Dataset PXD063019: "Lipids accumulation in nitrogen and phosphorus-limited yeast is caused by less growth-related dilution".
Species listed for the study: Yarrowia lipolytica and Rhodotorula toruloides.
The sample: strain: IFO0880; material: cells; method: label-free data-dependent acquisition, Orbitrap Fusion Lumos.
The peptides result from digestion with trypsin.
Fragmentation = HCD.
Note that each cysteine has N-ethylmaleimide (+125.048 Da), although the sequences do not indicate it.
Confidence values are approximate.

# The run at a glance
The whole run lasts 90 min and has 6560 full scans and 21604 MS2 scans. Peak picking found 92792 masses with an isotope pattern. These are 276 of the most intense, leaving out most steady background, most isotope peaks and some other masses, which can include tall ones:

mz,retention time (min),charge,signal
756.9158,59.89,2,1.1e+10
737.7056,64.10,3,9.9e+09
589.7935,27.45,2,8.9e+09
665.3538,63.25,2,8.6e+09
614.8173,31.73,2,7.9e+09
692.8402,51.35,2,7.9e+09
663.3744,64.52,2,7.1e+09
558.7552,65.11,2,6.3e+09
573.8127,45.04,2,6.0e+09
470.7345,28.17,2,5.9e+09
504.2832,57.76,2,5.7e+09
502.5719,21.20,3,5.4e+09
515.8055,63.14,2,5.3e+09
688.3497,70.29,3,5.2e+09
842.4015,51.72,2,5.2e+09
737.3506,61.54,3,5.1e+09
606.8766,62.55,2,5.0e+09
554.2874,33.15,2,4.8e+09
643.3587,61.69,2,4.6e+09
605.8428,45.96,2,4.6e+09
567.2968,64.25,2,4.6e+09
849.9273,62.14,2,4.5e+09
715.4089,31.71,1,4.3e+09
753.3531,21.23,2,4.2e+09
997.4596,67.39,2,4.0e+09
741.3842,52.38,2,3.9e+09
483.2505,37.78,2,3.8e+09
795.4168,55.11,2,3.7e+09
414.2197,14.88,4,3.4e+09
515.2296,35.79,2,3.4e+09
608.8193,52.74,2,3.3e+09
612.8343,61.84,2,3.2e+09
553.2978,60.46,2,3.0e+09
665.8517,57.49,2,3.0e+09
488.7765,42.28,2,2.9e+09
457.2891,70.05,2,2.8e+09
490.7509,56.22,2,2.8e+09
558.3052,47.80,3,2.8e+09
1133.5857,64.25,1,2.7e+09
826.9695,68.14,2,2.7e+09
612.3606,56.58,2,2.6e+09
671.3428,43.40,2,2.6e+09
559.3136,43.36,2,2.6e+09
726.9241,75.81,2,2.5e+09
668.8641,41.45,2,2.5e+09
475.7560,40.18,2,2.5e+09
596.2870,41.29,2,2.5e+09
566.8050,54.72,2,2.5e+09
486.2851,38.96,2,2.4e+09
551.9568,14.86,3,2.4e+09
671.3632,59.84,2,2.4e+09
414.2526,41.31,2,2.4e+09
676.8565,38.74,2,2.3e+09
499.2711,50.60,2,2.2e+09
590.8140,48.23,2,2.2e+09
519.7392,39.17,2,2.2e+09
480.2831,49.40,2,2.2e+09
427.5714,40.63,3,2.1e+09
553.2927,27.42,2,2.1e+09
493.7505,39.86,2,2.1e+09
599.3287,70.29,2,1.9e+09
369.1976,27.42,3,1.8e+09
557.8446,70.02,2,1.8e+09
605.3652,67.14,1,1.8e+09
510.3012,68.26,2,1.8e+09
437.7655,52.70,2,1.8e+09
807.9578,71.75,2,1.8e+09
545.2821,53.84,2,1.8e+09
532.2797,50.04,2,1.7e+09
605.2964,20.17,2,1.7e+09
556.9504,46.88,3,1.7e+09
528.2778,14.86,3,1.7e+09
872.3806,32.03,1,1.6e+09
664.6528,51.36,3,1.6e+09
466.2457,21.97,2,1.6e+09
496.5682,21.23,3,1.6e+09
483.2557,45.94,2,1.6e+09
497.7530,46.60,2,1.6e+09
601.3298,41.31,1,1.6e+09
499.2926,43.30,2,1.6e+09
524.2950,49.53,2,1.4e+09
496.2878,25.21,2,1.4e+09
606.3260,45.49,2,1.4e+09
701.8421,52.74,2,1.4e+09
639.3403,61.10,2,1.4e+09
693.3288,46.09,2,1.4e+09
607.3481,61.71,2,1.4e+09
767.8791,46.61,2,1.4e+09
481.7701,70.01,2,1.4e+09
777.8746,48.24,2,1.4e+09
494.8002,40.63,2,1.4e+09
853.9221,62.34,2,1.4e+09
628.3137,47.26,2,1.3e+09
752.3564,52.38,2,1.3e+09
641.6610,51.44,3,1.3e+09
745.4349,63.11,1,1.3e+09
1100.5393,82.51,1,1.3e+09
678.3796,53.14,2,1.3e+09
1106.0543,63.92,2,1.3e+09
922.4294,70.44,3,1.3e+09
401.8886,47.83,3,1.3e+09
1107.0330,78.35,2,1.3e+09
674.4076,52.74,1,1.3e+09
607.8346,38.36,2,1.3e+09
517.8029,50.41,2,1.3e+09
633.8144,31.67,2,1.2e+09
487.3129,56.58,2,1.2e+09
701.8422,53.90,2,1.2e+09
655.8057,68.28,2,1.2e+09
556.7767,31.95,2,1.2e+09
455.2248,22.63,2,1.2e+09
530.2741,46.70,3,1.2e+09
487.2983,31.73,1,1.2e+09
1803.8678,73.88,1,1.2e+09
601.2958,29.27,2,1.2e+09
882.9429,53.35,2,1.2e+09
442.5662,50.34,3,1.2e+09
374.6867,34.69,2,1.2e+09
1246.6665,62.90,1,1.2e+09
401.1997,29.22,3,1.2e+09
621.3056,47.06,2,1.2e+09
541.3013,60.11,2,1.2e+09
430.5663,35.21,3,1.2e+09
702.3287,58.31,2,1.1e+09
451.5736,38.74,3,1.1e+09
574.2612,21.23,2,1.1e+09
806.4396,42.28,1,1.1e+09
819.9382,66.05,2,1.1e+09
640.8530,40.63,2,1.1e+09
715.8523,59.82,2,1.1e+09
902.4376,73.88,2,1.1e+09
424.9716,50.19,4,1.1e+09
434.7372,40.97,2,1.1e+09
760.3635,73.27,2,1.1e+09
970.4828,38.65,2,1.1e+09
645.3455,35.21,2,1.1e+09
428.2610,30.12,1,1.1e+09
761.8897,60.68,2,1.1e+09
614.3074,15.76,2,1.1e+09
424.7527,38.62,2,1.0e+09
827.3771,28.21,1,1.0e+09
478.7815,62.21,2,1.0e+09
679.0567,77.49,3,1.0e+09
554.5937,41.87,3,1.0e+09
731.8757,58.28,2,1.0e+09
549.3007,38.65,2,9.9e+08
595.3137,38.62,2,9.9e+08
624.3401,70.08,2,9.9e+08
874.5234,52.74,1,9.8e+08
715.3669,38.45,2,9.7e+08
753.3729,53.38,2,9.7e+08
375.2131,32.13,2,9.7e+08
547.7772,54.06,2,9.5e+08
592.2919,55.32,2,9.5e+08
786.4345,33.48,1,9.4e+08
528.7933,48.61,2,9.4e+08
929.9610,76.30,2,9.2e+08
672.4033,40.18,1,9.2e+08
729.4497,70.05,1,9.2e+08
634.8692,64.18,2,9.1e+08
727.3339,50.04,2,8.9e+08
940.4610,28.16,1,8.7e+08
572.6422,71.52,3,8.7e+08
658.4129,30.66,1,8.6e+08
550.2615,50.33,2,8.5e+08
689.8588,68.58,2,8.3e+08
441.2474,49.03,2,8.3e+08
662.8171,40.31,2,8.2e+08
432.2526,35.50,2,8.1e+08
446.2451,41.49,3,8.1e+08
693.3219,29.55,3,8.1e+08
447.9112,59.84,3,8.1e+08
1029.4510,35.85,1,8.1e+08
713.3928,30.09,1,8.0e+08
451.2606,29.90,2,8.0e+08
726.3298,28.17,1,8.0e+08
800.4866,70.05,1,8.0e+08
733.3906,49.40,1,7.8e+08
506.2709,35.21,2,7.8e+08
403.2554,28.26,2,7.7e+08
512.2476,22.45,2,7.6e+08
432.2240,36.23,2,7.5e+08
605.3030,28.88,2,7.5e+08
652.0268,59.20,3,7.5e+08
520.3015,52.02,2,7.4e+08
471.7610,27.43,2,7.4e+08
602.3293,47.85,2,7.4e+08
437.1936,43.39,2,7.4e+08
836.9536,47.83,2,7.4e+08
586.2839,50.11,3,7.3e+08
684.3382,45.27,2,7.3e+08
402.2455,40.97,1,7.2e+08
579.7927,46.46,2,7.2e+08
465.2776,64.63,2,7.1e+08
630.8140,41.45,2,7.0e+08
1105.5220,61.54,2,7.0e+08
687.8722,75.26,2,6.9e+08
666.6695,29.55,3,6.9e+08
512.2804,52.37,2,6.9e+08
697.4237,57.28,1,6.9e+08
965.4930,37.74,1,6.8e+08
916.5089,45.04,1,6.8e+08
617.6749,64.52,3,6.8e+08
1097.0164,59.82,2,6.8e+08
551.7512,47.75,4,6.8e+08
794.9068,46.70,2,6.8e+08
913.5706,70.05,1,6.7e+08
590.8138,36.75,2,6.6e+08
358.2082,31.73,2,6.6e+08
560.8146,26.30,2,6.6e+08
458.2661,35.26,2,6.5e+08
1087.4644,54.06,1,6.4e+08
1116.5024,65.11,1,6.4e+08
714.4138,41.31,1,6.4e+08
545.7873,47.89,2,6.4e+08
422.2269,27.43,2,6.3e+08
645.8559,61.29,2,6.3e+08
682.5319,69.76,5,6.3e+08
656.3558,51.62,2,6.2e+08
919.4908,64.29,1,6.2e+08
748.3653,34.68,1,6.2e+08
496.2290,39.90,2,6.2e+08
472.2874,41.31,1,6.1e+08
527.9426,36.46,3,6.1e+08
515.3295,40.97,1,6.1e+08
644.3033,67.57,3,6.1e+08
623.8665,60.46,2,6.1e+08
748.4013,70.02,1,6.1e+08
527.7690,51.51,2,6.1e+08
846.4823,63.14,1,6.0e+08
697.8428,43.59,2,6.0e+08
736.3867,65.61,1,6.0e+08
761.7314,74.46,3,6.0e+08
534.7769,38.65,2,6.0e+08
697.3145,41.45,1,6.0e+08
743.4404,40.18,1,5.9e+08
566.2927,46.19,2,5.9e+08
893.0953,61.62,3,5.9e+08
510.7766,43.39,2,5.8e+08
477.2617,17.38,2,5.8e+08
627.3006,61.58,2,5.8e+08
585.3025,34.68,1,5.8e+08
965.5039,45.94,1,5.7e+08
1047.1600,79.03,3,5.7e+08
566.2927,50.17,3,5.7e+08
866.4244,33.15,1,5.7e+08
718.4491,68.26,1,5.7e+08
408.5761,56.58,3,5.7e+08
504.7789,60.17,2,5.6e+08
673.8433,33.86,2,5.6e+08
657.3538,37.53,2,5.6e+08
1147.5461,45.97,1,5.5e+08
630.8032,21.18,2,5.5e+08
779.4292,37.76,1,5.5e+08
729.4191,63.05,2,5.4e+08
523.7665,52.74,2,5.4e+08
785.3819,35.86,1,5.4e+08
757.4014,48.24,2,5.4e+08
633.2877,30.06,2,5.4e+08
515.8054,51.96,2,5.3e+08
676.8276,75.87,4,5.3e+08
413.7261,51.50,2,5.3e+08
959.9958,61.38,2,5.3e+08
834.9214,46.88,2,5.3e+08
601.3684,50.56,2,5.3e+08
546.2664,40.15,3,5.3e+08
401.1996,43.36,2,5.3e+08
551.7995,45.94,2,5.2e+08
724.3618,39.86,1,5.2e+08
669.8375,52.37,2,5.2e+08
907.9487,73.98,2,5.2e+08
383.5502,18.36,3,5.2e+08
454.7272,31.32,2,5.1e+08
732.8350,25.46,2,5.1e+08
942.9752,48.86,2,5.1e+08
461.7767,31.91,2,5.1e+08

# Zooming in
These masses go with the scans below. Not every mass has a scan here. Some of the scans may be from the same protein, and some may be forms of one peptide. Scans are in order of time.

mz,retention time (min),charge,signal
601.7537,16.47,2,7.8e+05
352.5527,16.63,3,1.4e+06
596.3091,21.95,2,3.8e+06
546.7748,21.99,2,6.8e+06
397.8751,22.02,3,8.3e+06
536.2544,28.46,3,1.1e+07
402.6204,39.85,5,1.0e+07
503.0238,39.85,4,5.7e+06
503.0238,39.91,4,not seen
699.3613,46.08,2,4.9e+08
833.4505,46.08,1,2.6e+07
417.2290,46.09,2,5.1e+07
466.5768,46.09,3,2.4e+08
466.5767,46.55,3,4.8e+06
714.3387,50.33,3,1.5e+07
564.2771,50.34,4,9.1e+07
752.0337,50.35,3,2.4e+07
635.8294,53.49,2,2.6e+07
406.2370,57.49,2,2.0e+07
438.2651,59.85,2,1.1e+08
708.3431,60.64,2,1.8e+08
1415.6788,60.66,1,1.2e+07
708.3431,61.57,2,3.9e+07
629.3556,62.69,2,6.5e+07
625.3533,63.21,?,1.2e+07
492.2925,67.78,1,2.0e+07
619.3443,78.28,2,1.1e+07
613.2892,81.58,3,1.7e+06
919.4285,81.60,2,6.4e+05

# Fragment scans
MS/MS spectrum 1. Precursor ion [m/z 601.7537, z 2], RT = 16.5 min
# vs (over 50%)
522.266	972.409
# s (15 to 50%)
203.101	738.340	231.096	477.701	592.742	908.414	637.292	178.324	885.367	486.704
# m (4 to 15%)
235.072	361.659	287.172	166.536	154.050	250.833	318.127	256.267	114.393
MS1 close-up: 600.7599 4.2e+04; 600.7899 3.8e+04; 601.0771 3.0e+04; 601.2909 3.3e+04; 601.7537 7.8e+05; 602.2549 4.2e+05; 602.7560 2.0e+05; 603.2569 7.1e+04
Marked peaks: 522.266 is y4, 637.292 is y5, 738.340 is y6, 885.367 is y7, 972.409 is y8, 486.704 is y8++, 231.096 is b2, 318.127 is b3, 477.701 is y8-H2O++, 203.101 is a2, 592.742 is precursor-H2O++, 235.072 is internal SM[+15.9949]
Sequence: TESM[+15.9949]TDPSYR
Confidence in the match: almost certain, 99%
Close rivals: none

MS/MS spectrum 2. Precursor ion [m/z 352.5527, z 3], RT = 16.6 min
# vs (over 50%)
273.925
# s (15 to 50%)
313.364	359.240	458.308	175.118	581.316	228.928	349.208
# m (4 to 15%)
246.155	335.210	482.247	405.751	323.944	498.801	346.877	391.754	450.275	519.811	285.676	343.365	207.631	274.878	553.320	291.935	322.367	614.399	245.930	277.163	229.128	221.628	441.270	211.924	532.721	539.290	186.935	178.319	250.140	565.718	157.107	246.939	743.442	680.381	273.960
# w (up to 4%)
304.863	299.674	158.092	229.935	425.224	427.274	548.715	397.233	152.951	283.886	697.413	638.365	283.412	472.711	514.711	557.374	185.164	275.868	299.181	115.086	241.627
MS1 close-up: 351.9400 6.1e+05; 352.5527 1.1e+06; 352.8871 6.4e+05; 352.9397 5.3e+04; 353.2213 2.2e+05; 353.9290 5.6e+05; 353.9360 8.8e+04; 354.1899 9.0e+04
Marked peaks: 175.118 is y1, 246.155 is y2, 359.240 is y3, 458.308 is y4, 557.374 is y5, 614.399 is y6, 743.442 is y7, 450.275 is y8++, 157.107 is b2++, 221.628 is b3++, 250.140 is b4++, 299.674 is b5++, 697.413 is b6, 349.208 is b6++, 405.751 is b7++, 441.270 is b8++, 158.092 is y1-NH3, 229.128 is y2-NH3, 425.224 is b3-NH3, 482.247 is b4-NH3, 241.627 is b4-NH3++, 581.316 is b5-NH3, 680.381 is b6-NH3, 397.233 is b7-NH3++, 346.877 is precursor-NH3+++
Sequence: RREGVVIAR
Confidence in the match: almost certain, 99%
Close rivals: none

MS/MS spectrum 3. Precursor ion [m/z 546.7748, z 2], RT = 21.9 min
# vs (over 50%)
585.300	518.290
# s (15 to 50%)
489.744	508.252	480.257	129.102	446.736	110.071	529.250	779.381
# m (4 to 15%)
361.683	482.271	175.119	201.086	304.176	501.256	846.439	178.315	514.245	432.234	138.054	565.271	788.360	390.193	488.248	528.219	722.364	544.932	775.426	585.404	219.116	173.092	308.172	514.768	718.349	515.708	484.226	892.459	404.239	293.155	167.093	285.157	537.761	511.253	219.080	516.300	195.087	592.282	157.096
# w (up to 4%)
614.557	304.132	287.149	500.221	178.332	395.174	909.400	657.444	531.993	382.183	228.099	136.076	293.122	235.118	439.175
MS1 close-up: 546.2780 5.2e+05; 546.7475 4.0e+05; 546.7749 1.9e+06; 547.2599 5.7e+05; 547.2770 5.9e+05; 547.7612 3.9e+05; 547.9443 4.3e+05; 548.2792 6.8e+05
Marked peaks: 175.119 is y1, 488.248 is y4, 585.300 is y5, 293.155 is y5++, 722.364 is y6, 361.683 is y6++, 779.381 is y7, 390.193 is y7++, 892.459 is y8, 446.736 is y8++, 511.253 is y9++, 201.086 is b2, 508.252 is b5, 173.092 is a2, 480.257 is a5, 167.093 is internal GH-CO, 195.087 is internal GH, 235.118 is internal HP, 308.172 is internal IGH, 110.071 is H immonium
Sequence: AEIGHPPSER
Confidence in the match: almost certain, 99%
Close rivals: none

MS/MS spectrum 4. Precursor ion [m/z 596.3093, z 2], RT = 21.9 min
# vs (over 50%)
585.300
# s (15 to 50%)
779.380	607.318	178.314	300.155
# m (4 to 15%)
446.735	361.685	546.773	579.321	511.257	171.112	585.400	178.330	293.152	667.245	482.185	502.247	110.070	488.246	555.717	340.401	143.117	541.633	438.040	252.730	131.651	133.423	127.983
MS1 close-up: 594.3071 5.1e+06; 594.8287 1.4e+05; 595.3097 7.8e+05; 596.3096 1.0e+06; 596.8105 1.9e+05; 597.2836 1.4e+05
Compared with scan 3, this peptide measures about 99.07 Da heavier. Shared peaks include that scan's y4, y5, y5++, y6++, y7, y8++ and y9++. Moved by the same mass: scan 3's b2 to 300.155 (b3 here), b5 to 607.318 (b6 here).
Marked peaks: 488.246 is y4, 585.300 is y5, 293.152 is y5++, 361.685 is y6++, 779.380 is y7, 446.735 is y8++, 511.257 is y9++, 546.773 is y10++, 171.112 is b2, 300.155 is b3, 607.318 is b6, 502.247 is y9-H2O++, 143.117 is a2, 579.321 is a6, 110.070 is H immonium
Sequence: VAEIGHPPSER
Confidence in the match: almost certain, 99%
Close rivals: none

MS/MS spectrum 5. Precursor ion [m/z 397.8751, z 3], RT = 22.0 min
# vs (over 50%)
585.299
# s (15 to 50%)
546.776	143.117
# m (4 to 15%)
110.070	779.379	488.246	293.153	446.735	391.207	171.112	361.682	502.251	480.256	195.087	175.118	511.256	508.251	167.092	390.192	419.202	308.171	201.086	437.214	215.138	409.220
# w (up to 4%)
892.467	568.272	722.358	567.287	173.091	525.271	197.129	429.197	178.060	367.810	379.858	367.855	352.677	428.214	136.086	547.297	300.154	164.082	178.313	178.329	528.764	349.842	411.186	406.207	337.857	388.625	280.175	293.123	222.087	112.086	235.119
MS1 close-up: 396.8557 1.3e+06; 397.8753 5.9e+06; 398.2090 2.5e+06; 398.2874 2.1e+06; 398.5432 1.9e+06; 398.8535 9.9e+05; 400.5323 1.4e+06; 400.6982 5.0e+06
Same neutral mass as scan 4, at another charge and at about the same time. Shared peaks include scan 4's y4, y5, y5++, y6++, y7, y8++, y9++ and y10++.
Marked peaks: 175.118 is y1, 488.246 is y4, 585.299 is y5, 293.153 is y5++, 722.358 is y6, 361.682 is y6++, 779.379 is y7, 390.192 is y7++, 892.467 is y8, 446.735 is y8++, 511.256 is y9++, 546.776 is y10++, 171.112 is b2, 300.154 is b3, 567.287 is y5-H2O, 568.272 is y5-NH3, 352.677 is y6-H2O++, 502.251 is y9-H2O++, 143.117 is a2, 167.092 is internal GH-CO, 173.091 is internal AE-CO, 195.087 is internal GH, 201.086 is internal AE, 235.119 is internal HP, 308.171 is internal IGH, 411.186 is internal PPSE, 419.202 is internal HPPS, 437.214 is internal EIGH, 110.070 is H immonium, 112.086 is R-NH3 immonium
Sequence: VAEIGHPPSER
Confidence in the match: almost certain, 99%
Close rivals: none

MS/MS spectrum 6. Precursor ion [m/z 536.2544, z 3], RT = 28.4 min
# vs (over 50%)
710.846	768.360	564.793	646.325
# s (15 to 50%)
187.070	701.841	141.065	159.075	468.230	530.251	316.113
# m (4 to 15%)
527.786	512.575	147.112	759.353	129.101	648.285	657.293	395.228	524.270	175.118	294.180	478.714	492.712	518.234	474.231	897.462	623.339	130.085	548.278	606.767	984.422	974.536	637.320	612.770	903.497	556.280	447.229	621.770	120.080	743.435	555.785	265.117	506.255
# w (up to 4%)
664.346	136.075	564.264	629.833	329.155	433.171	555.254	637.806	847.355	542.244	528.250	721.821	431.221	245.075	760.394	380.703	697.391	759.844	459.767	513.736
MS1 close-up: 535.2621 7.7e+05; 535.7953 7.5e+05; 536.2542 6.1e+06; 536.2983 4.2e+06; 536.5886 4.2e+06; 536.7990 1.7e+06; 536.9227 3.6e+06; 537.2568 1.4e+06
Marked peaks: 147.112 is y1, 294.180 is y2, 395.228 is y3, 524.270 is y4, 623.339 is y5, 760.394 is y6, 380.703 is y6++, 564.793 is y9++, 646.325 is y10++, 431.221 is y10+++, 710.846 is y11++, 474.231 is y11+++, 768.360 is y12++, 512.575 is y12+++, 187.070 is b2, 316.113 is b3, 847.355 is b7, 984.422 is b8, 492.712 is b8++, 542.244 is b9++, 606.767 is b10++, 657.293 is b11++, 129.101 is y1-H2O, 130.085 is y1-NH3, 506.255 is y4-H2O, 555.785 is y9-H2O++, 556.280 is y9-NH3++, 637.320 is y10-H2O++, 637.806 is y10-NH3++, 701.841 is y11-H2O++, 759.353 is y12-H2O++, 759.844 is y12-NH3++, 648.285 is b11-H2O++, 721.821 is b12-H2O++, 159.075 is a2, 530.251 is precursor-H2O+++, 245.075 is internal DE, 120.080 is F immonium, 136.075 is Y immonium
Sequence: ADEYPRDHVETFK
Confidence in the match: almost certain, 99%
Close rivals: none

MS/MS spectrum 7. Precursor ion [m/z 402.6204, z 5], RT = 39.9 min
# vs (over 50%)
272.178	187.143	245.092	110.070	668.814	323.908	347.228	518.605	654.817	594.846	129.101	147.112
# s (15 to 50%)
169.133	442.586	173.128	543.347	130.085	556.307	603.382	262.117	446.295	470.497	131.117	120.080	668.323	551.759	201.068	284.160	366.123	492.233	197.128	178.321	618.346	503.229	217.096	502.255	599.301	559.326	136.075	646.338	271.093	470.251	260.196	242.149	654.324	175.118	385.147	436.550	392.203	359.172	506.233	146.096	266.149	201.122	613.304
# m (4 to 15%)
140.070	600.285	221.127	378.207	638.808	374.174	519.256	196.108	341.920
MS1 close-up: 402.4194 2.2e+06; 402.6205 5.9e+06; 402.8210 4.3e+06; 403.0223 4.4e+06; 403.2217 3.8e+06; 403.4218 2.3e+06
Marked peaks: 147.112 is y1, 260.196 is y2, 347.228 is y3, 446.295 is y4, 543.347 is y5, 272.178 is y5++, 559.326 is y10++, 594.846 is y11++, 442.586 is y12+++, 518.605 is y13+++, 242.149 is b2, 129.101 is y1-H2O, 130.085 is y1-NH3, 266.149 is internal PVS-H2O, 284.160 is internal PVS, 110.070 is H immonium
Sequence: LQTLCHASRPPHPVSLK
Confidence in the match: almost certain, 99%
Close rivals: none

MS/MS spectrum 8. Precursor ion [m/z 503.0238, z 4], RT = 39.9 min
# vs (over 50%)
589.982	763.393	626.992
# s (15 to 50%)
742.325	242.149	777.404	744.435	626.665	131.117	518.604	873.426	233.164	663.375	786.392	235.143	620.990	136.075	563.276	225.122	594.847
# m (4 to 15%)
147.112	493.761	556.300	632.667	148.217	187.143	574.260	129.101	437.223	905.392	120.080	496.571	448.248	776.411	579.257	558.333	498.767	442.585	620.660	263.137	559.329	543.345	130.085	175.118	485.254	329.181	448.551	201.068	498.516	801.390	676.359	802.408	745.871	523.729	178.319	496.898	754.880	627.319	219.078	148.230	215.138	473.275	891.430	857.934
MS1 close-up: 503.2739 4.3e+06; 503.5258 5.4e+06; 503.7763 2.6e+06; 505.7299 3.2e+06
The same neutral mass as scan 7, at another charge and at about the same time. The peaks in common include scan 7's b2, y1, y5, y10++, y11++, y12+++ and y13+++.
Marked peaks: 147.112 is y1, 543.345 is y5, 559.329 is y10++, 594.847 is y11++, 663.375 is y12++, 442.585 is y12+++, 777.404 is y13++, 518.604 is y13+++, 556.300 is y14+++, 589.982 is y15+++, 632.667 is y16+++, 242.149 is b2, 129.101 is y1-H2O, 130.085 is y1-NH3, 215.138 is y4-NH3++, 225.122 is b2-NH3, 498.516 is precursor-H2O++++, 498.767 is precursor-NH3++++
Sequence: LQTLCHASRPPHPVSLK
Confidence in the match: almost certain, 99%
Close rivals: none

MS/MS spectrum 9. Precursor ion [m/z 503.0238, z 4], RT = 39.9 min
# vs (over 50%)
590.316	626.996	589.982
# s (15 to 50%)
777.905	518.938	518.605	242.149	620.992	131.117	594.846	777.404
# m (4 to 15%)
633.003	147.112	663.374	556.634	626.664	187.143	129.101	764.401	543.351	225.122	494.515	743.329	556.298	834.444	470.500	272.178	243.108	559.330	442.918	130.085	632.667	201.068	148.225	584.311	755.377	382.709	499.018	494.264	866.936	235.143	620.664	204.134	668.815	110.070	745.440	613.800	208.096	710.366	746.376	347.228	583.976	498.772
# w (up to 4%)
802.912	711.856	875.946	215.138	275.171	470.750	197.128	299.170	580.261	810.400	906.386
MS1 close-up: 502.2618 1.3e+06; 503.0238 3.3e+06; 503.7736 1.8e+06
Same precursor as scan 8 and at about the same time. The peaks in common include that scan's y10++, y11++, y12++, y13++, y13+++, y14+++, y15+++ and y16+++.
Marked peaks: 147.112 is y1, 347.228 is y3, 543.351 is y5, 272.178 is y5++, 559.330 is y10++, 594.846 is y11++, 663.374 is y12++, 777.404 is y13++, 518.605 is y13+++, 556.298 is y14+++, 589.982 is y15+++, 632.667 is y16+++, 242.149 is b2, 129.101 is y1-H2O, 130.085 is y1-NH3, 215.138 is y4-NH3++, 875.946 is y15-NH3++, 225.122 is b2-NH3, 866.936 is b15-NH3++, 498.772 is precursor-NH3++++, 110.070 is H immonium, 499.018 is precursor-NH3++++ 13C, 518.938 is y13+++ 13C, 556.634 is y14+++ 13C, 590.316 is y15+++ 13C, 633.003 is y16+++ 13C, 777.905 is y13++ 13C
Sequence: LQTLCHASRPPHPVSLK
Confidence in the match: almost certain, 99%
Close rivals: none

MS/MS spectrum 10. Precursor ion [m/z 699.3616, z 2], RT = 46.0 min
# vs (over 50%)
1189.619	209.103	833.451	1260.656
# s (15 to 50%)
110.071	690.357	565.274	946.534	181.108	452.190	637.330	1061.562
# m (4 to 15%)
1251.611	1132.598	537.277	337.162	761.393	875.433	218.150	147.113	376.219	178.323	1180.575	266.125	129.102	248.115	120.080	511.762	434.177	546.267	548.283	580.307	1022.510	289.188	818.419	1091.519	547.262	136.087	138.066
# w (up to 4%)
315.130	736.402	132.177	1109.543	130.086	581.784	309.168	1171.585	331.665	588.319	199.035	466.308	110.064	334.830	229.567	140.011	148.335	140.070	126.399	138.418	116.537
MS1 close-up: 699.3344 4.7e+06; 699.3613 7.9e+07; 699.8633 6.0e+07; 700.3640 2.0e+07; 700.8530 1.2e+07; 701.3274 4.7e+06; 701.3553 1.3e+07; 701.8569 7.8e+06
Marked peaks: 147.113 is y1, 218.150 is y2, 289.188 is y3, 376.219 is y4, 580.307 is y6, 637.330 is y7, 736.402 is y8, 833.451 is y9, 946.534 is y10, 1061.562 is y11, 1132.598 is y12, 1189.619 is y13, 1260.656 is y14, 209.103 is b2, 266.125 is b3, 337.162 is b4, 452.190 is b5, 565.274 is b6, 331.665 is b7++, 761.393 is b8, 818.419 is b9, 875.433 is b10, 1022.510 is b11, 511.762 is b11++, 1109.543 is b12, 1180.575 is b13, 1251.611 is b14, 129.102 is y1-H2O, 130.086 is y1-NH3, 248.115 is b3-H2O, 434.177 is b5-H2O, 547.262 is b6-H2O, 1091.519 is b12-H2O, 546.267 is b12-H2O++, 581.784 is b13-H2O++, 181.108 is a2, 309.168 is a4, 537.277 is a6, 690.357 is precursor-H2O++, 315.130 is internal AGAD, 110.071 is H immonium, 120.080 is F immonium
Sequence: HAGADLPVGGFSAAK
Confidence in the match: almost certain, 99%
Close rivals: none

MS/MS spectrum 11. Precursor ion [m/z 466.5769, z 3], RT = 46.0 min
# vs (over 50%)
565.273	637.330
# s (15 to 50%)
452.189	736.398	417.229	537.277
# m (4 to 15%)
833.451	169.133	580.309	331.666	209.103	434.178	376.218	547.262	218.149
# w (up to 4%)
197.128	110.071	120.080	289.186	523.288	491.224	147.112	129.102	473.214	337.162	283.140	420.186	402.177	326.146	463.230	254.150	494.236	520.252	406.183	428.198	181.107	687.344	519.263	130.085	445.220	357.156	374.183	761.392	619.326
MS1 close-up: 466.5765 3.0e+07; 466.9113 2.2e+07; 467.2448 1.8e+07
The same neutral mass as scan 10, at another charge and at about the same time. The peaks in common include that scan's y1, y2, y3, y4, y6, y7, y8 and y9.
Marked peaks: 147.112 is y1, 218.149 is y2, 289.186 is y3, 376.218 is y4, 523.288 is y5, 580.309 is y6, 637.330 is y7, 736.398 is y8, 833.451 is y9, 417.229 is y9++, 209.103 is b2, 337.162 is b4, 452.189 is b5, 565.273 is b6, 283.140 is b6++, 331.666 is b7++, 761.392 is b8, 129.102 is y1-H2O, 130.085 is y1-NH3, 434.178 is b5-H2O, 547.262 is b6-H2O, 181.107 is a2, 537.277 is a6, 169.133 is internal PV-CO, 197.128 is internal PV, 254.150 is internal PVG, 110.071 is H immonium, 120.080 is F immonium
Sequence: HAGADLPVGGFSAAK
Confidence in the match: highly likely, 95%
Close rivals: none

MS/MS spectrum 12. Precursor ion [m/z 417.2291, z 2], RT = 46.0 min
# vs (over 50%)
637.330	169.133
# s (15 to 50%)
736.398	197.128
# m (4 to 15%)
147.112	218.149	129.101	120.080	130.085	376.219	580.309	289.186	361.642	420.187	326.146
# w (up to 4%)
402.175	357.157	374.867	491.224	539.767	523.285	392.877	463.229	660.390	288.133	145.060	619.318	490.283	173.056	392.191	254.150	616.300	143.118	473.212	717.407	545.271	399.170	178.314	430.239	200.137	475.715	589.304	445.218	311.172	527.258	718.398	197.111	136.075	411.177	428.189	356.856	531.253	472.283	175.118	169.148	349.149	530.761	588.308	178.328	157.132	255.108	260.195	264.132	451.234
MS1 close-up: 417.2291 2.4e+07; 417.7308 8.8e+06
Compared with scan 10, this peptide measures about 564.26 Da lighter. The two peak together, so the shorter may have broken off the longer in the ion source. Shared peaks include scan 10's y1, y2, y3, y4, y6, y7 and y8. Moved by the same mass: that scan's b8 to 197.128 (b2 here), b9 to 254.150 (b3 here), b10 to 311.172 (b4 here), b12 to 545.271 (b6 here), b13 to 616.300 (b7 here).
Marked peaks: 147.112 is y1, 218.149 is y2, 289.186 is y3, 376.219 is y4, 523.285 is y5, 580.309 is y6, 637.330 is y7, 736.398 is y8, 197.128 is b2, 254.150 is b3, 311.172 is b4, 545.271 is b6, 616.300 is b7, 129.101 is y1-H2O, 130.085 is y1-NH3, 619.318 is y7-H2O, 527.258 is b6-H2O, 169.133 is a2, 349.149 is internal GGFS, 120.080 is F immonium
Sequence: PVGGFSAAK
Confidence in the match: almost certain, 99%
Close rivals: none

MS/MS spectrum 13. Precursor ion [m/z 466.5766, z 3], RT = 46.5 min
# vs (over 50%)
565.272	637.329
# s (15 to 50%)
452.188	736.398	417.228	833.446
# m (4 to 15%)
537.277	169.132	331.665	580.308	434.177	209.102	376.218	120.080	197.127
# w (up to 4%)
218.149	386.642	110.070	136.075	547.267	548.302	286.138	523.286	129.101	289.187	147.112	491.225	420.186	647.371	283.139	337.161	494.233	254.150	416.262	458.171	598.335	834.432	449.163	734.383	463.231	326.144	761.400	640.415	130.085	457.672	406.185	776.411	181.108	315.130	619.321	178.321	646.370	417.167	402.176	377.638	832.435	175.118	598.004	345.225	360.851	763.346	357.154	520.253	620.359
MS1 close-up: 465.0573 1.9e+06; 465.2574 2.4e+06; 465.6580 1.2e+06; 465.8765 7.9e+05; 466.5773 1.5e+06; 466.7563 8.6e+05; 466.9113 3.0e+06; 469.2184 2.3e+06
Same neutral mass as scan 10, at another charge and at about the same time. The peaks in common include that scan's y1, y2, y3, y4, y6, y7, y8 and y9.
Marked peaks: 147.112 is y1, 218.149 is y2, 289.187 is y3, 376.218 is y4, 523.286 is y5, 580.308 is y6, 637.329 is y7, 736.398 is y8, 833.446 is y9, 417.228 is y9++, 209.102 is b2, 337.161 is b4, 452.188 is b5, 565.272 is b6, 283.139 is b6++, 331.665 is b7++, 129.101 is y1-H2O, 130.085 is y1-NH3, 619.321 is y7-H2O, 434.177 is b5-H2O, 547.267 is b6-H2O, 181.108 is a2, 537.277 is a6, 169.132 is internal PV-CO, 197.127 is internal PV, 254.150 is internal PVG, 315.130 is internal AGAD, 110.070 is H immonium, 120.080 is F immonium
Sequence: HAGADLPVGGFSAAK
Confidence in the match: highly likely, 95%
Close rivals: none

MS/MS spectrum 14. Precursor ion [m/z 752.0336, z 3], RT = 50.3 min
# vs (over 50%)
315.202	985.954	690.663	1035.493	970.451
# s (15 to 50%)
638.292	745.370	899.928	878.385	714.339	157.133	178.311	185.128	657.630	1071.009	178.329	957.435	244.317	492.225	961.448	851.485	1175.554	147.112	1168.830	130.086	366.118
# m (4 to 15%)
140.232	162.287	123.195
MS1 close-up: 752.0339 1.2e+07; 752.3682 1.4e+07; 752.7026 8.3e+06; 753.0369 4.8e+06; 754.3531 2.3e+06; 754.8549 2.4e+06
Marked peaks: 147.112 is y1, 315.202 is y3, 745.370 is y13++, 899.928 is y16++, 957.435 is y17++, 985.954 is y18++, 1035.493 is y19++, 690.663 is y19+++, 1071.009 is y20++, 714.339 is y20+++, 185.128 is b2, 970.451 is b18++, 130.086 is y1-NH3, 961.448 is b18-H2O++, 157.133 is a2
Sequence: LAVGDGHDVRPAASEYWDPAK
Confidence in the match: highly likely, 90%
Close rivals: none

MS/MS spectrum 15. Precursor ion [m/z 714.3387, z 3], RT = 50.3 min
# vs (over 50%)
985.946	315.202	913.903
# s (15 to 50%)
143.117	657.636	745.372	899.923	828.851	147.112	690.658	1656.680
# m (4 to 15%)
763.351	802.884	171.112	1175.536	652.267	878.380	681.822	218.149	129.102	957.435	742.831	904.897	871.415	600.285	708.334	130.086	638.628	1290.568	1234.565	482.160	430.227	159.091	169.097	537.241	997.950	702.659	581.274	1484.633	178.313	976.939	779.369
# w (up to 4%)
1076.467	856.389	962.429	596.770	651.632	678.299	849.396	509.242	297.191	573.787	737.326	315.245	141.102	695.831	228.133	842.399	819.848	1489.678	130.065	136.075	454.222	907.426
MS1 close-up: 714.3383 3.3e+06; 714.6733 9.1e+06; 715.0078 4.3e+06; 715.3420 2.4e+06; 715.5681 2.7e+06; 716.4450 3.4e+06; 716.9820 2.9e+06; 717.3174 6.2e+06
Against scan 14, this peptide measures about 113.08 Da lighter. The two peak together, so the shorter may have broken off the longer in the ion source. The peaks in common include that scan's y1, y3, y13++, y16++, y17++, y18++ and y19+++. Moved by the same mass, divided by the ion's charge: scan 14's b18++ to 913.903 (b17++ here).
Marked peaks: 147.112 is y1, 218.149 is y2, 315.202 is y3, 430.227 is y4, 779.369 is y6, 1234.565 is y11, 695.831 is y12++, 745.372 is y13++, 802.884 is y14++, 871.415 is y15++, 899.923 is y16++, 957.435 is y17++, 638.628 is y17+++, 985.946 is y18++, 657.636 is y18+++, 690.658 is y19+++, 171.112 is b2, 228.133 is b3, 537.241 is b6, 652.267 is b7, 907.426 is b9, 454.222 is b9++, 573.787 is b12++, 681.822 is b14++, 763.351 is b15++, 856.389 is b16++, 913.903 is b17++, 962.429 is b18++, 997.950 is b19++, 129.102 is y1-H2O, 130.086 is y1-NH3, 297.191 is y3-H2O, 976.939 is y18-H2O++, 904.897 is b17-H2O++, 143.117 is a2, 509.242 is a6, 708.334 is precursor-H2O+++, 141.102 is internal PA-CO, 169.097 is internal PA, 136.075 is Y immonium, 159.091 is W immonium
Sequence: AVGDGHDVRPAASEYWDPAK
Confidence in the match: almost certain, 99%
Close rivals: none

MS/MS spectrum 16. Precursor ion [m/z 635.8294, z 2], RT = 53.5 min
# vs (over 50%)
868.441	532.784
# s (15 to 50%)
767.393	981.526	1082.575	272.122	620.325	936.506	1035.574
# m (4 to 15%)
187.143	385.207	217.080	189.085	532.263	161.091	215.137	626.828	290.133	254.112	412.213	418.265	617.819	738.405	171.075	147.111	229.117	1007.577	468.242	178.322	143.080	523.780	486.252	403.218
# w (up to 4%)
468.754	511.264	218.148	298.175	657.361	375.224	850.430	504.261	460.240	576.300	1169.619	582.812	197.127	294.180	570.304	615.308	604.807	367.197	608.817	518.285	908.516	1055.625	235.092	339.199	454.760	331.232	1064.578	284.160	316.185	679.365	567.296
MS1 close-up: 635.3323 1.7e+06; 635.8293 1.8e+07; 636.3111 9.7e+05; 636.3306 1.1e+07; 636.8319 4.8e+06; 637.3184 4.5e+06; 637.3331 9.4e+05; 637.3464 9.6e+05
Marked peaks: 147.111 is y1, 218.148 is y2, 331.232 is y3, 418.265 is y4, 620.325 is y6, 767.393 is y7, 868.441 is y8, 981.526 is y9, 1082.575 is y10, 1169.619 is y11, 189.085 is b2, 290.133 is b3, 403.218 is b4, 504.261 is b5, 850.430 is y8-H2O, 1064.578 is y10-H2O, 532.784 is y10-H2O++, 576.300 is y11-H2O++, 171.075 is b2-H2O, 272.122 is b3-H2O, 385.207 is b4-H2O, 486.252 is b5-H2O, 161.091 is a2, 375.224 is a4, 626.828 is precursor-H2O++, 187.143 is internal TL-CO, 197.127 is internal TL-H2O, 215.137 is internal TL, 298.175 is internal TLT-H2O, 316.185 is internal TLT
Sequence: TSTLTFSDSLAK
Confidence in the match: almost certain, 99%
Close rivals: none

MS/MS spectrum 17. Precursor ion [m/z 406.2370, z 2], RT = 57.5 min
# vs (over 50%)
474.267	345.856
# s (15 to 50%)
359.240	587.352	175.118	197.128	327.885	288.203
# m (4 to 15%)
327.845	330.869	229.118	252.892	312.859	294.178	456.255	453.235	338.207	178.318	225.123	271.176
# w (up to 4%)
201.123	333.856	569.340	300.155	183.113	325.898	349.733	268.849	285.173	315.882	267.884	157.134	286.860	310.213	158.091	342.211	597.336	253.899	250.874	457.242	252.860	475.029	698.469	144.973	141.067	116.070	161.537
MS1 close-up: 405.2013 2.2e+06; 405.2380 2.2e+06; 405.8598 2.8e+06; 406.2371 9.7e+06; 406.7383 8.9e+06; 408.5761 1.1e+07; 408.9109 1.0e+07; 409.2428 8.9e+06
Marked peaks: 175.118 is y1, 359.240 is y3, 474.267 is y4, 587.352 is y5, 294.178 is y5++, 225.123 is b2, 338.207 is b3, 453.235 is b4, 158.091 is y1-NH3, 342.211 is y3-NH3, 456.255 is y4-H2O, 457.242 is y4-NH3, 569.340 is y5-H2O, 285.173 is y5-H2O++, 197.128 is a2, 310.213 is a3, 201.123 is internal LD-CO, 229.118 is internal LD, 300.155 is internal DLA
Sequence: [-17.0265]-QLLDLAR
Confidence in the match: less likely, 30%
Close rivals: [-17.0265]-QLLDIAR (less likely, 30%); [-17.0265]-QLLDALR (less likely, 10%); other (less likely, 30%)

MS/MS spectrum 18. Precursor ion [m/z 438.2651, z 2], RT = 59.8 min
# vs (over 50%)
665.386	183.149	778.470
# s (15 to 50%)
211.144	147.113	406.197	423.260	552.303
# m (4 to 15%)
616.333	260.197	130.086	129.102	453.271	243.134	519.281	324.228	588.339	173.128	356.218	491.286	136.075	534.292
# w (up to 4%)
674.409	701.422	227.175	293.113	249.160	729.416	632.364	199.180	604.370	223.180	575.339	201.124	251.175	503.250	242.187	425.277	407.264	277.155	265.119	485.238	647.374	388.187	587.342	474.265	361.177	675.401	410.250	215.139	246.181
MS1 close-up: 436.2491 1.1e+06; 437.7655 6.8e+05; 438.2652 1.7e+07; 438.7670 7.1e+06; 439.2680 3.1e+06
Marked peaks: 147.113 is y1, 260.197 is y2, 423.260 is y3, 552.303 is y4, 665.386 is y5, 778.470 is y6, 211.144 is b2, 324.228 is b3, 453.271 is b4, 616.333 is b5, 729.416 is b6, 129.102 is y1-H2O, 130.086 is y1-NH3, 242.187 is y2-H2O, 534.292 is y4-H2O, 647.374 is y5-H2O, 183.149 is a2, 425.277 is a4, 588.339 is a5, 701.422 is a6, 199.180 is internal LL-CO, 215.139 is internal LE-CO, 227.175 is internal LL, 243.134 is internal LE, 249.160 is internal YL-CO, 265.119 is internal EY-CO, 277.155 is internal YL, 293.113 is internal EY, 356.218 is internal LLE, 388.187 is internal LEY-H2O, 406.197 is internal LEY, 519.281 is internal LLEY, 136.075 is Y immonium
Sequence: PLLEYLK
Confidence in the match: highly likely, 90%
Close rivals: none

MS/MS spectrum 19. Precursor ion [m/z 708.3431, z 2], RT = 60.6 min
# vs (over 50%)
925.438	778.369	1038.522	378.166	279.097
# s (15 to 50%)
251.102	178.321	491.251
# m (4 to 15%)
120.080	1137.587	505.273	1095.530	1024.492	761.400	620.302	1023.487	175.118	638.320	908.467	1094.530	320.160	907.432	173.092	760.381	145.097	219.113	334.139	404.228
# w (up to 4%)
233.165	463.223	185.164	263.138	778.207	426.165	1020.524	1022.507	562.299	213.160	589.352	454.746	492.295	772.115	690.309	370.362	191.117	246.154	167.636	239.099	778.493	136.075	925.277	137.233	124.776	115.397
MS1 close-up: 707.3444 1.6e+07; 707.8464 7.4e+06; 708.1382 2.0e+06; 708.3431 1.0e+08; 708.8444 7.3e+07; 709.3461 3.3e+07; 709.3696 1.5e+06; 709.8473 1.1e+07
Marked peaks: 175.118 is y1, 246.154 is y2, 404.228 is y4, 505.273 is y5, 620.302 is y6, 778.369 is y8, 925.438 is y9, 463.223 is y9++, 1038.522 is y10, 1137.587 is y11, 279.097 is b2, 378.166 is b3, 491.251 is b4, 638.320 is b5, 690.309 is y7-NH3, 907.432 is y9-H2O, 251.102 is a2, 185.164 is internal VL-CO, 191.117 is internal FA-CO, 213.160 is internal VL, 219.113 is internal FA, 263.138 is internal YV, 120.080 is F immonium, 136.075 is Y immonium
Sequence: DYVLFASDTSAAR
Confidence in the match: almost certain, 99%
Close rivals: none

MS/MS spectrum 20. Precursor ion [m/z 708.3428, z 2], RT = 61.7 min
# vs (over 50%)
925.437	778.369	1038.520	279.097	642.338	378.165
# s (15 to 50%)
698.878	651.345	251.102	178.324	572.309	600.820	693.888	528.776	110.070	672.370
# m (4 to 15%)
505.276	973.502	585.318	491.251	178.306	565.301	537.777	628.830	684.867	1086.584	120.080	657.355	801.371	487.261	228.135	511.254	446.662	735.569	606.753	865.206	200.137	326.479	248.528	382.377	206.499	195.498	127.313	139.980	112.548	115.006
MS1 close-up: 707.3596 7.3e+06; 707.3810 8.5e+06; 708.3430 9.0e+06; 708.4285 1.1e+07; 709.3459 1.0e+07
The same precursor as scan 19. The peaks in common include scan 19's b2, b3, b4, y5, y8, y9 and y10.
Marked peaks: 505.276 is y5, 778.369 is y8, 925.437 is y9, 1038.520 is y10, 279.097 is b2, 378.165 is b3, 491.251 is b4, 487.261 is y5-H2O, 511.254 is y10-NH3++, 251.102 is a2, 120.080 is F immonium
Sequence: DYVLFASDTSAAR
Confidence in the match: highly likely, 90%
Close rivals: none

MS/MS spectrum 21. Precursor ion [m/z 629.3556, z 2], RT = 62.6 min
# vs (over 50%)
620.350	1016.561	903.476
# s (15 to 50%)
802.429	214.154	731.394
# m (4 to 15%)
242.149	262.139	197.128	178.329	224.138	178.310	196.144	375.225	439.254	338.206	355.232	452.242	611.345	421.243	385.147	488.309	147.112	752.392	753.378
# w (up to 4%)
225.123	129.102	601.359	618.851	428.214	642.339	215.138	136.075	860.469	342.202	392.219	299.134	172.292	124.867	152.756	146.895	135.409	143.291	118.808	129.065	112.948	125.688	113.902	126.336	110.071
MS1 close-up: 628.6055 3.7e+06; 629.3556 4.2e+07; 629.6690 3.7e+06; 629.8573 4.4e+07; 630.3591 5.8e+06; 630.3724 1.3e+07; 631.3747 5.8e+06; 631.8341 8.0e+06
Marked peaks: 147.112 is y1, 262.139 is y2, 375.225 is y3, 488.309 is y4, 731.394 is y6, 802.429 is y7, 903.476 is y8, 452.242 is y8++, 1016.561 is y9, 242.149 is b2, 355.232 is b3, 129.102 is y1-H2O, 224.138 is b2-H2O, 225.123 is b2-NH3, 338.206 is b3-NH3, 439.254 is b4-NH3, 752.392 is b7-H2O, 753.378 is b7-NH3, 214.154 is a2, 620.350 is precursor-H2O++, 197.128 is internal LT-H2O, 215.138 is internal LT, 342.202 is internal LLD, 428.214 is internal ANEL
Sequence: QLLTANELLDK
Confidence in the match: almost certain, 99%
Close rivals: none

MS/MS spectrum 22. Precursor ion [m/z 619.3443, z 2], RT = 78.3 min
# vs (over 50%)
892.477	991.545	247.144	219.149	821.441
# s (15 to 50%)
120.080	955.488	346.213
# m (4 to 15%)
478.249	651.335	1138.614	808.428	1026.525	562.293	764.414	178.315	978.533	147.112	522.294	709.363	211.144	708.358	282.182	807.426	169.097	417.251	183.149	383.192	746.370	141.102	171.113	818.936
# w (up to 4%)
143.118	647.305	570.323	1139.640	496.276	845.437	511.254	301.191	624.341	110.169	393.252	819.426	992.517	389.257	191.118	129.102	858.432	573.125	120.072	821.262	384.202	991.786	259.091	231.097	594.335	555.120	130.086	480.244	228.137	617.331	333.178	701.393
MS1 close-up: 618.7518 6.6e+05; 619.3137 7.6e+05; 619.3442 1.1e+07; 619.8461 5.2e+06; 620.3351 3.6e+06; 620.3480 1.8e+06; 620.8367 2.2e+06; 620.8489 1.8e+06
Marked peaks: 147.112 is y1, 393.252 is y3, 522.294 is y4, 651.335 is y5, 764.414 is y6, 821.441 is y7, 892.477 is y8, 991.545 is y9, 496.276 is y9++, 1138.614 is y10, 247.144 is b2, 346.213 is b3, 417.251 is b4, 845.437 is b8, 992.517 is b9, 129.102 is y1-H2O, 130.086 is y1-NH3, 219.149 is a2, 389.257 is a4, 143.118 is internal VA-CO, 171.113 is internal VA, 228.137 is internal VAG, 231.097 is internal EE-CO, 259.091 is internal EE, 120.080 is F immonium
Sequence: VFVAGLEEFVK
Confidence in the match: almost certain, 99%
Close rivals: none

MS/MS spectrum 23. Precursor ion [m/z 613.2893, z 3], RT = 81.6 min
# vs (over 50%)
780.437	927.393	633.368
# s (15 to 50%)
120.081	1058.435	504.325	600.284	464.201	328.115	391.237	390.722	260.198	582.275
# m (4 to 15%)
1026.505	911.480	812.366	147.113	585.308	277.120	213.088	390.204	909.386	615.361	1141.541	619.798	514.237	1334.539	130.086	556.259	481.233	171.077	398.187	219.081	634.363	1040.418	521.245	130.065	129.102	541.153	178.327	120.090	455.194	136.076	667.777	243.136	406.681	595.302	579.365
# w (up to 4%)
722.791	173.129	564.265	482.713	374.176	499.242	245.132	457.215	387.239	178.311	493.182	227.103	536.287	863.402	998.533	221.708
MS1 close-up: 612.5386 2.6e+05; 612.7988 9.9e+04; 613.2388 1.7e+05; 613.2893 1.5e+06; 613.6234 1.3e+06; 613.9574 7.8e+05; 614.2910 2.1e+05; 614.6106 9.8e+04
Marked peaks: 147.113 is y1, 260.198 is y2, 391.237 is y3, 504.325 is y4, 633.368 is y5, 780.437 is y6, 390.722 is y6++, 911.480 is y7, 1026.505 is y8, 1141.541 is y9, 619.798 is y10++, 398.187 is b3, 600.284 is b5, 812.366 is b7, 927.393 is b8, 464.201 is b8++, 1058.435 is b9, 1334.539 is b11, 667.777 is b11++, 129.102 is y1-H2O, 130.086 is y1-NH3, 615.361 is y5-H2O, 536.287 is b5-CH4SO, 582.275 is b5-H2O, 909.386 is b8-H2O, 455.194 is b8-H2O++, 1040.418 is b9-H2O, 213.088 is internal PD, 243.136 is internal EL, 245.132 is internal LM, 277.120 is internal FE, 328.115 is internal PDD, 374.176 is internal ELM, 390.204 is internal FEL, 521.245 is internal MFEL, 120.081 is F immonium
Sequence: M[+15.9949]LHTTPDDMFELMLK
Confidence in the match: almost certain, 99%
Close rivals: none

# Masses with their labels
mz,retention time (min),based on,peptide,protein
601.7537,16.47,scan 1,TESM[+15.9949]TDPSYR,Carbamoyl phosphate synthase arginine-specific small chain (A0A0K3C8U1)
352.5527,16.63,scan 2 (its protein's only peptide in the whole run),RREGVVIAR,Uroporphyrin-III C-methyltransferase (A0A0K3CUD8) (rests on one peptide)
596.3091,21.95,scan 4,VAEIGHPPSER,DNA polymerase epsilon subunit B (A0A2T0A2I7)
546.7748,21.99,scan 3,AEIGHPPSER,DNA polymerase epsilon subunit B (A0A2T0A2I7)
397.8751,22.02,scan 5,VAEIGHPPSER,DNA polymerase epsilon subunit B (A0A2T0A2I7)
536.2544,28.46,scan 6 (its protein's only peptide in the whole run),ADEYPRDHVETFK,U3 small nucleolar RNA-associated protein 25 (A0A0K3CEY5) (rests on one peptide)
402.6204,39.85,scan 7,LQTLCHASRPPHPVSLK,Nitric oxide synthase-interacting protein zinc-finger domain-containing protein (A0A2T0AJG8)
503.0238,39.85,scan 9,LQTLCHASRPPHPVSLK,Nitric oxide synthase-interacting protein zinc-finger domain-containing protein (A0A2T0AJG8)
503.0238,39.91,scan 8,LQTLCHASRPPHPVSLK,Nitric oxide synthase-interacting protein zinc-finger domain-containing protein (A0A2T0AJG8)
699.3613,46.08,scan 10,HAGADLPVGGFSAAK,Carbamoyl phosphate synthase arginine-specific small chain (A0A0K3C8U1)
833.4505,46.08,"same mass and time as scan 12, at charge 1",PVGGFSAAK,Carbamoyl phosphate synthase arginine-specific small chain (A0A0K3C8U1)
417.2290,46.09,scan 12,PVGGFSAAK,Carbamoyl phosphate synthase arginine-specific small chain (A0A0K3C8U1)
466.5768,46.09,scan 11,HAGADLPVGGFSAAK,Carbamoyl phosphate synthase arginine-specific small chain (A0A0K3C8U1)
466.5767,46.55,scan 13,HAGADLPVGGFSAAK,Carbamoyl phosphate synthase arginine-specific small chain (A0A0K3C8U1)
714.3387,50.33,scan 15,AVGDGHDVRPAASEYWDPAK,Carbamoyl phosphate synthase arginine-specific small chain (A0A0K3C8U1)
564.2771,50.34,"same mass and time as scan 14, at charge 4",LAVGDGHDVRPAASEYWDPAK,Carbamoyl phosphate synthase arginine-specific small chain (A0A0K3C8U1)
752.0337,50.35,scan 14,LAVGDGHDVRPAASEYWDPAK,Carbamoyl phosphate synthase arginine-specific small chain (A0A0K3C8U1)
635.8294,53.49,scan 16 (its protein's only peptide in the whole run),TSTLTFSDSLAK,FGENESH: predicted gene_2.43 protein (A0A0K3C828) (rests on one peptide)
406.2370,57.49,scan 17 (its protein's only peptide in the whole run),[-17.0265]-QLLDLAR (only a guess),"a variant or close relative of FGENESH: predicted gene_9.412 protein (A0A0K3CL74), if the peptide is right (rests on one peptide)"
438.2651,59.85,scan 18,PLLEYLK,-
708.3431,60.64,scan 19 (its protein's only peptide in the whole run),DYVLFASDTSAAR,Proteasome subunit beta (A0A061ARR7) (rests on one peptide)
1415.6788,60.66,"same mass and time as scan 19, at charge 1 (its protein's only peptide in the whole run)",DYVLFASDTSAAR,Proteasome subunit beta (A0A061ARR7) (rests on one peptide)
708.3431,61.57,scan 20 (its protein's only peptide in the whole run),DYVLFASDTSAAR,Proteasome subunit beta (A0A061ARR7) (rests on one peptide)
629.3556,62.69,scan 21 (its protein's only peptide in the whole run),QLLTANELLDK,COP9 signalosome complex subunit 6 (A0A2T0AHL8) (rests on one peptide)
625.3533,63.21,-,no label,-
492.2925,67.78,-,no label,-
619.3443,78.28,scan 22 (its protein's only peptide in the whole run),VFVAGLEEFVK,Uncharacterized protein (A0A0K3CUZ3) (rests on one peptide)
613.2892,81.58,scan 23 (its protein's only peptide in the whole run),M[+15.9949]LHTTPDDMFELMLK,3-oxoacyl-[acyl-carrier protein] reductase (A0A511KM25) (rests on one peptide)
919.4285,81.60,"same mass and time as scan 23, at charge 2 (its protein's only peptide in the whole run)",M[+15.9949]LHTTPDDMFELMLK,3-oxoacyl-[acyl-carrier protein] reductase (A0A511KM25) (rests on one peptide)

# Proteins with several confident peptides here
- Scans 1, 10, 11, 12, 13, 14 and 15: 5 peptides of Carbamoyl phosphate synthase arginine-specific small chain (FGENESH: predicted gene_3.481, A0A0K3C8U1). These scans cover residues 74-83, 179-199 and 417-431 of its 441 residues.
- Scans 3, 4 and 5: 2 peptides of DNA polymerase epsilon subunit B (AAT19DRAFT_9567, A0A2T0A2I7). These scans cover residues 277-287 of its 606 residues.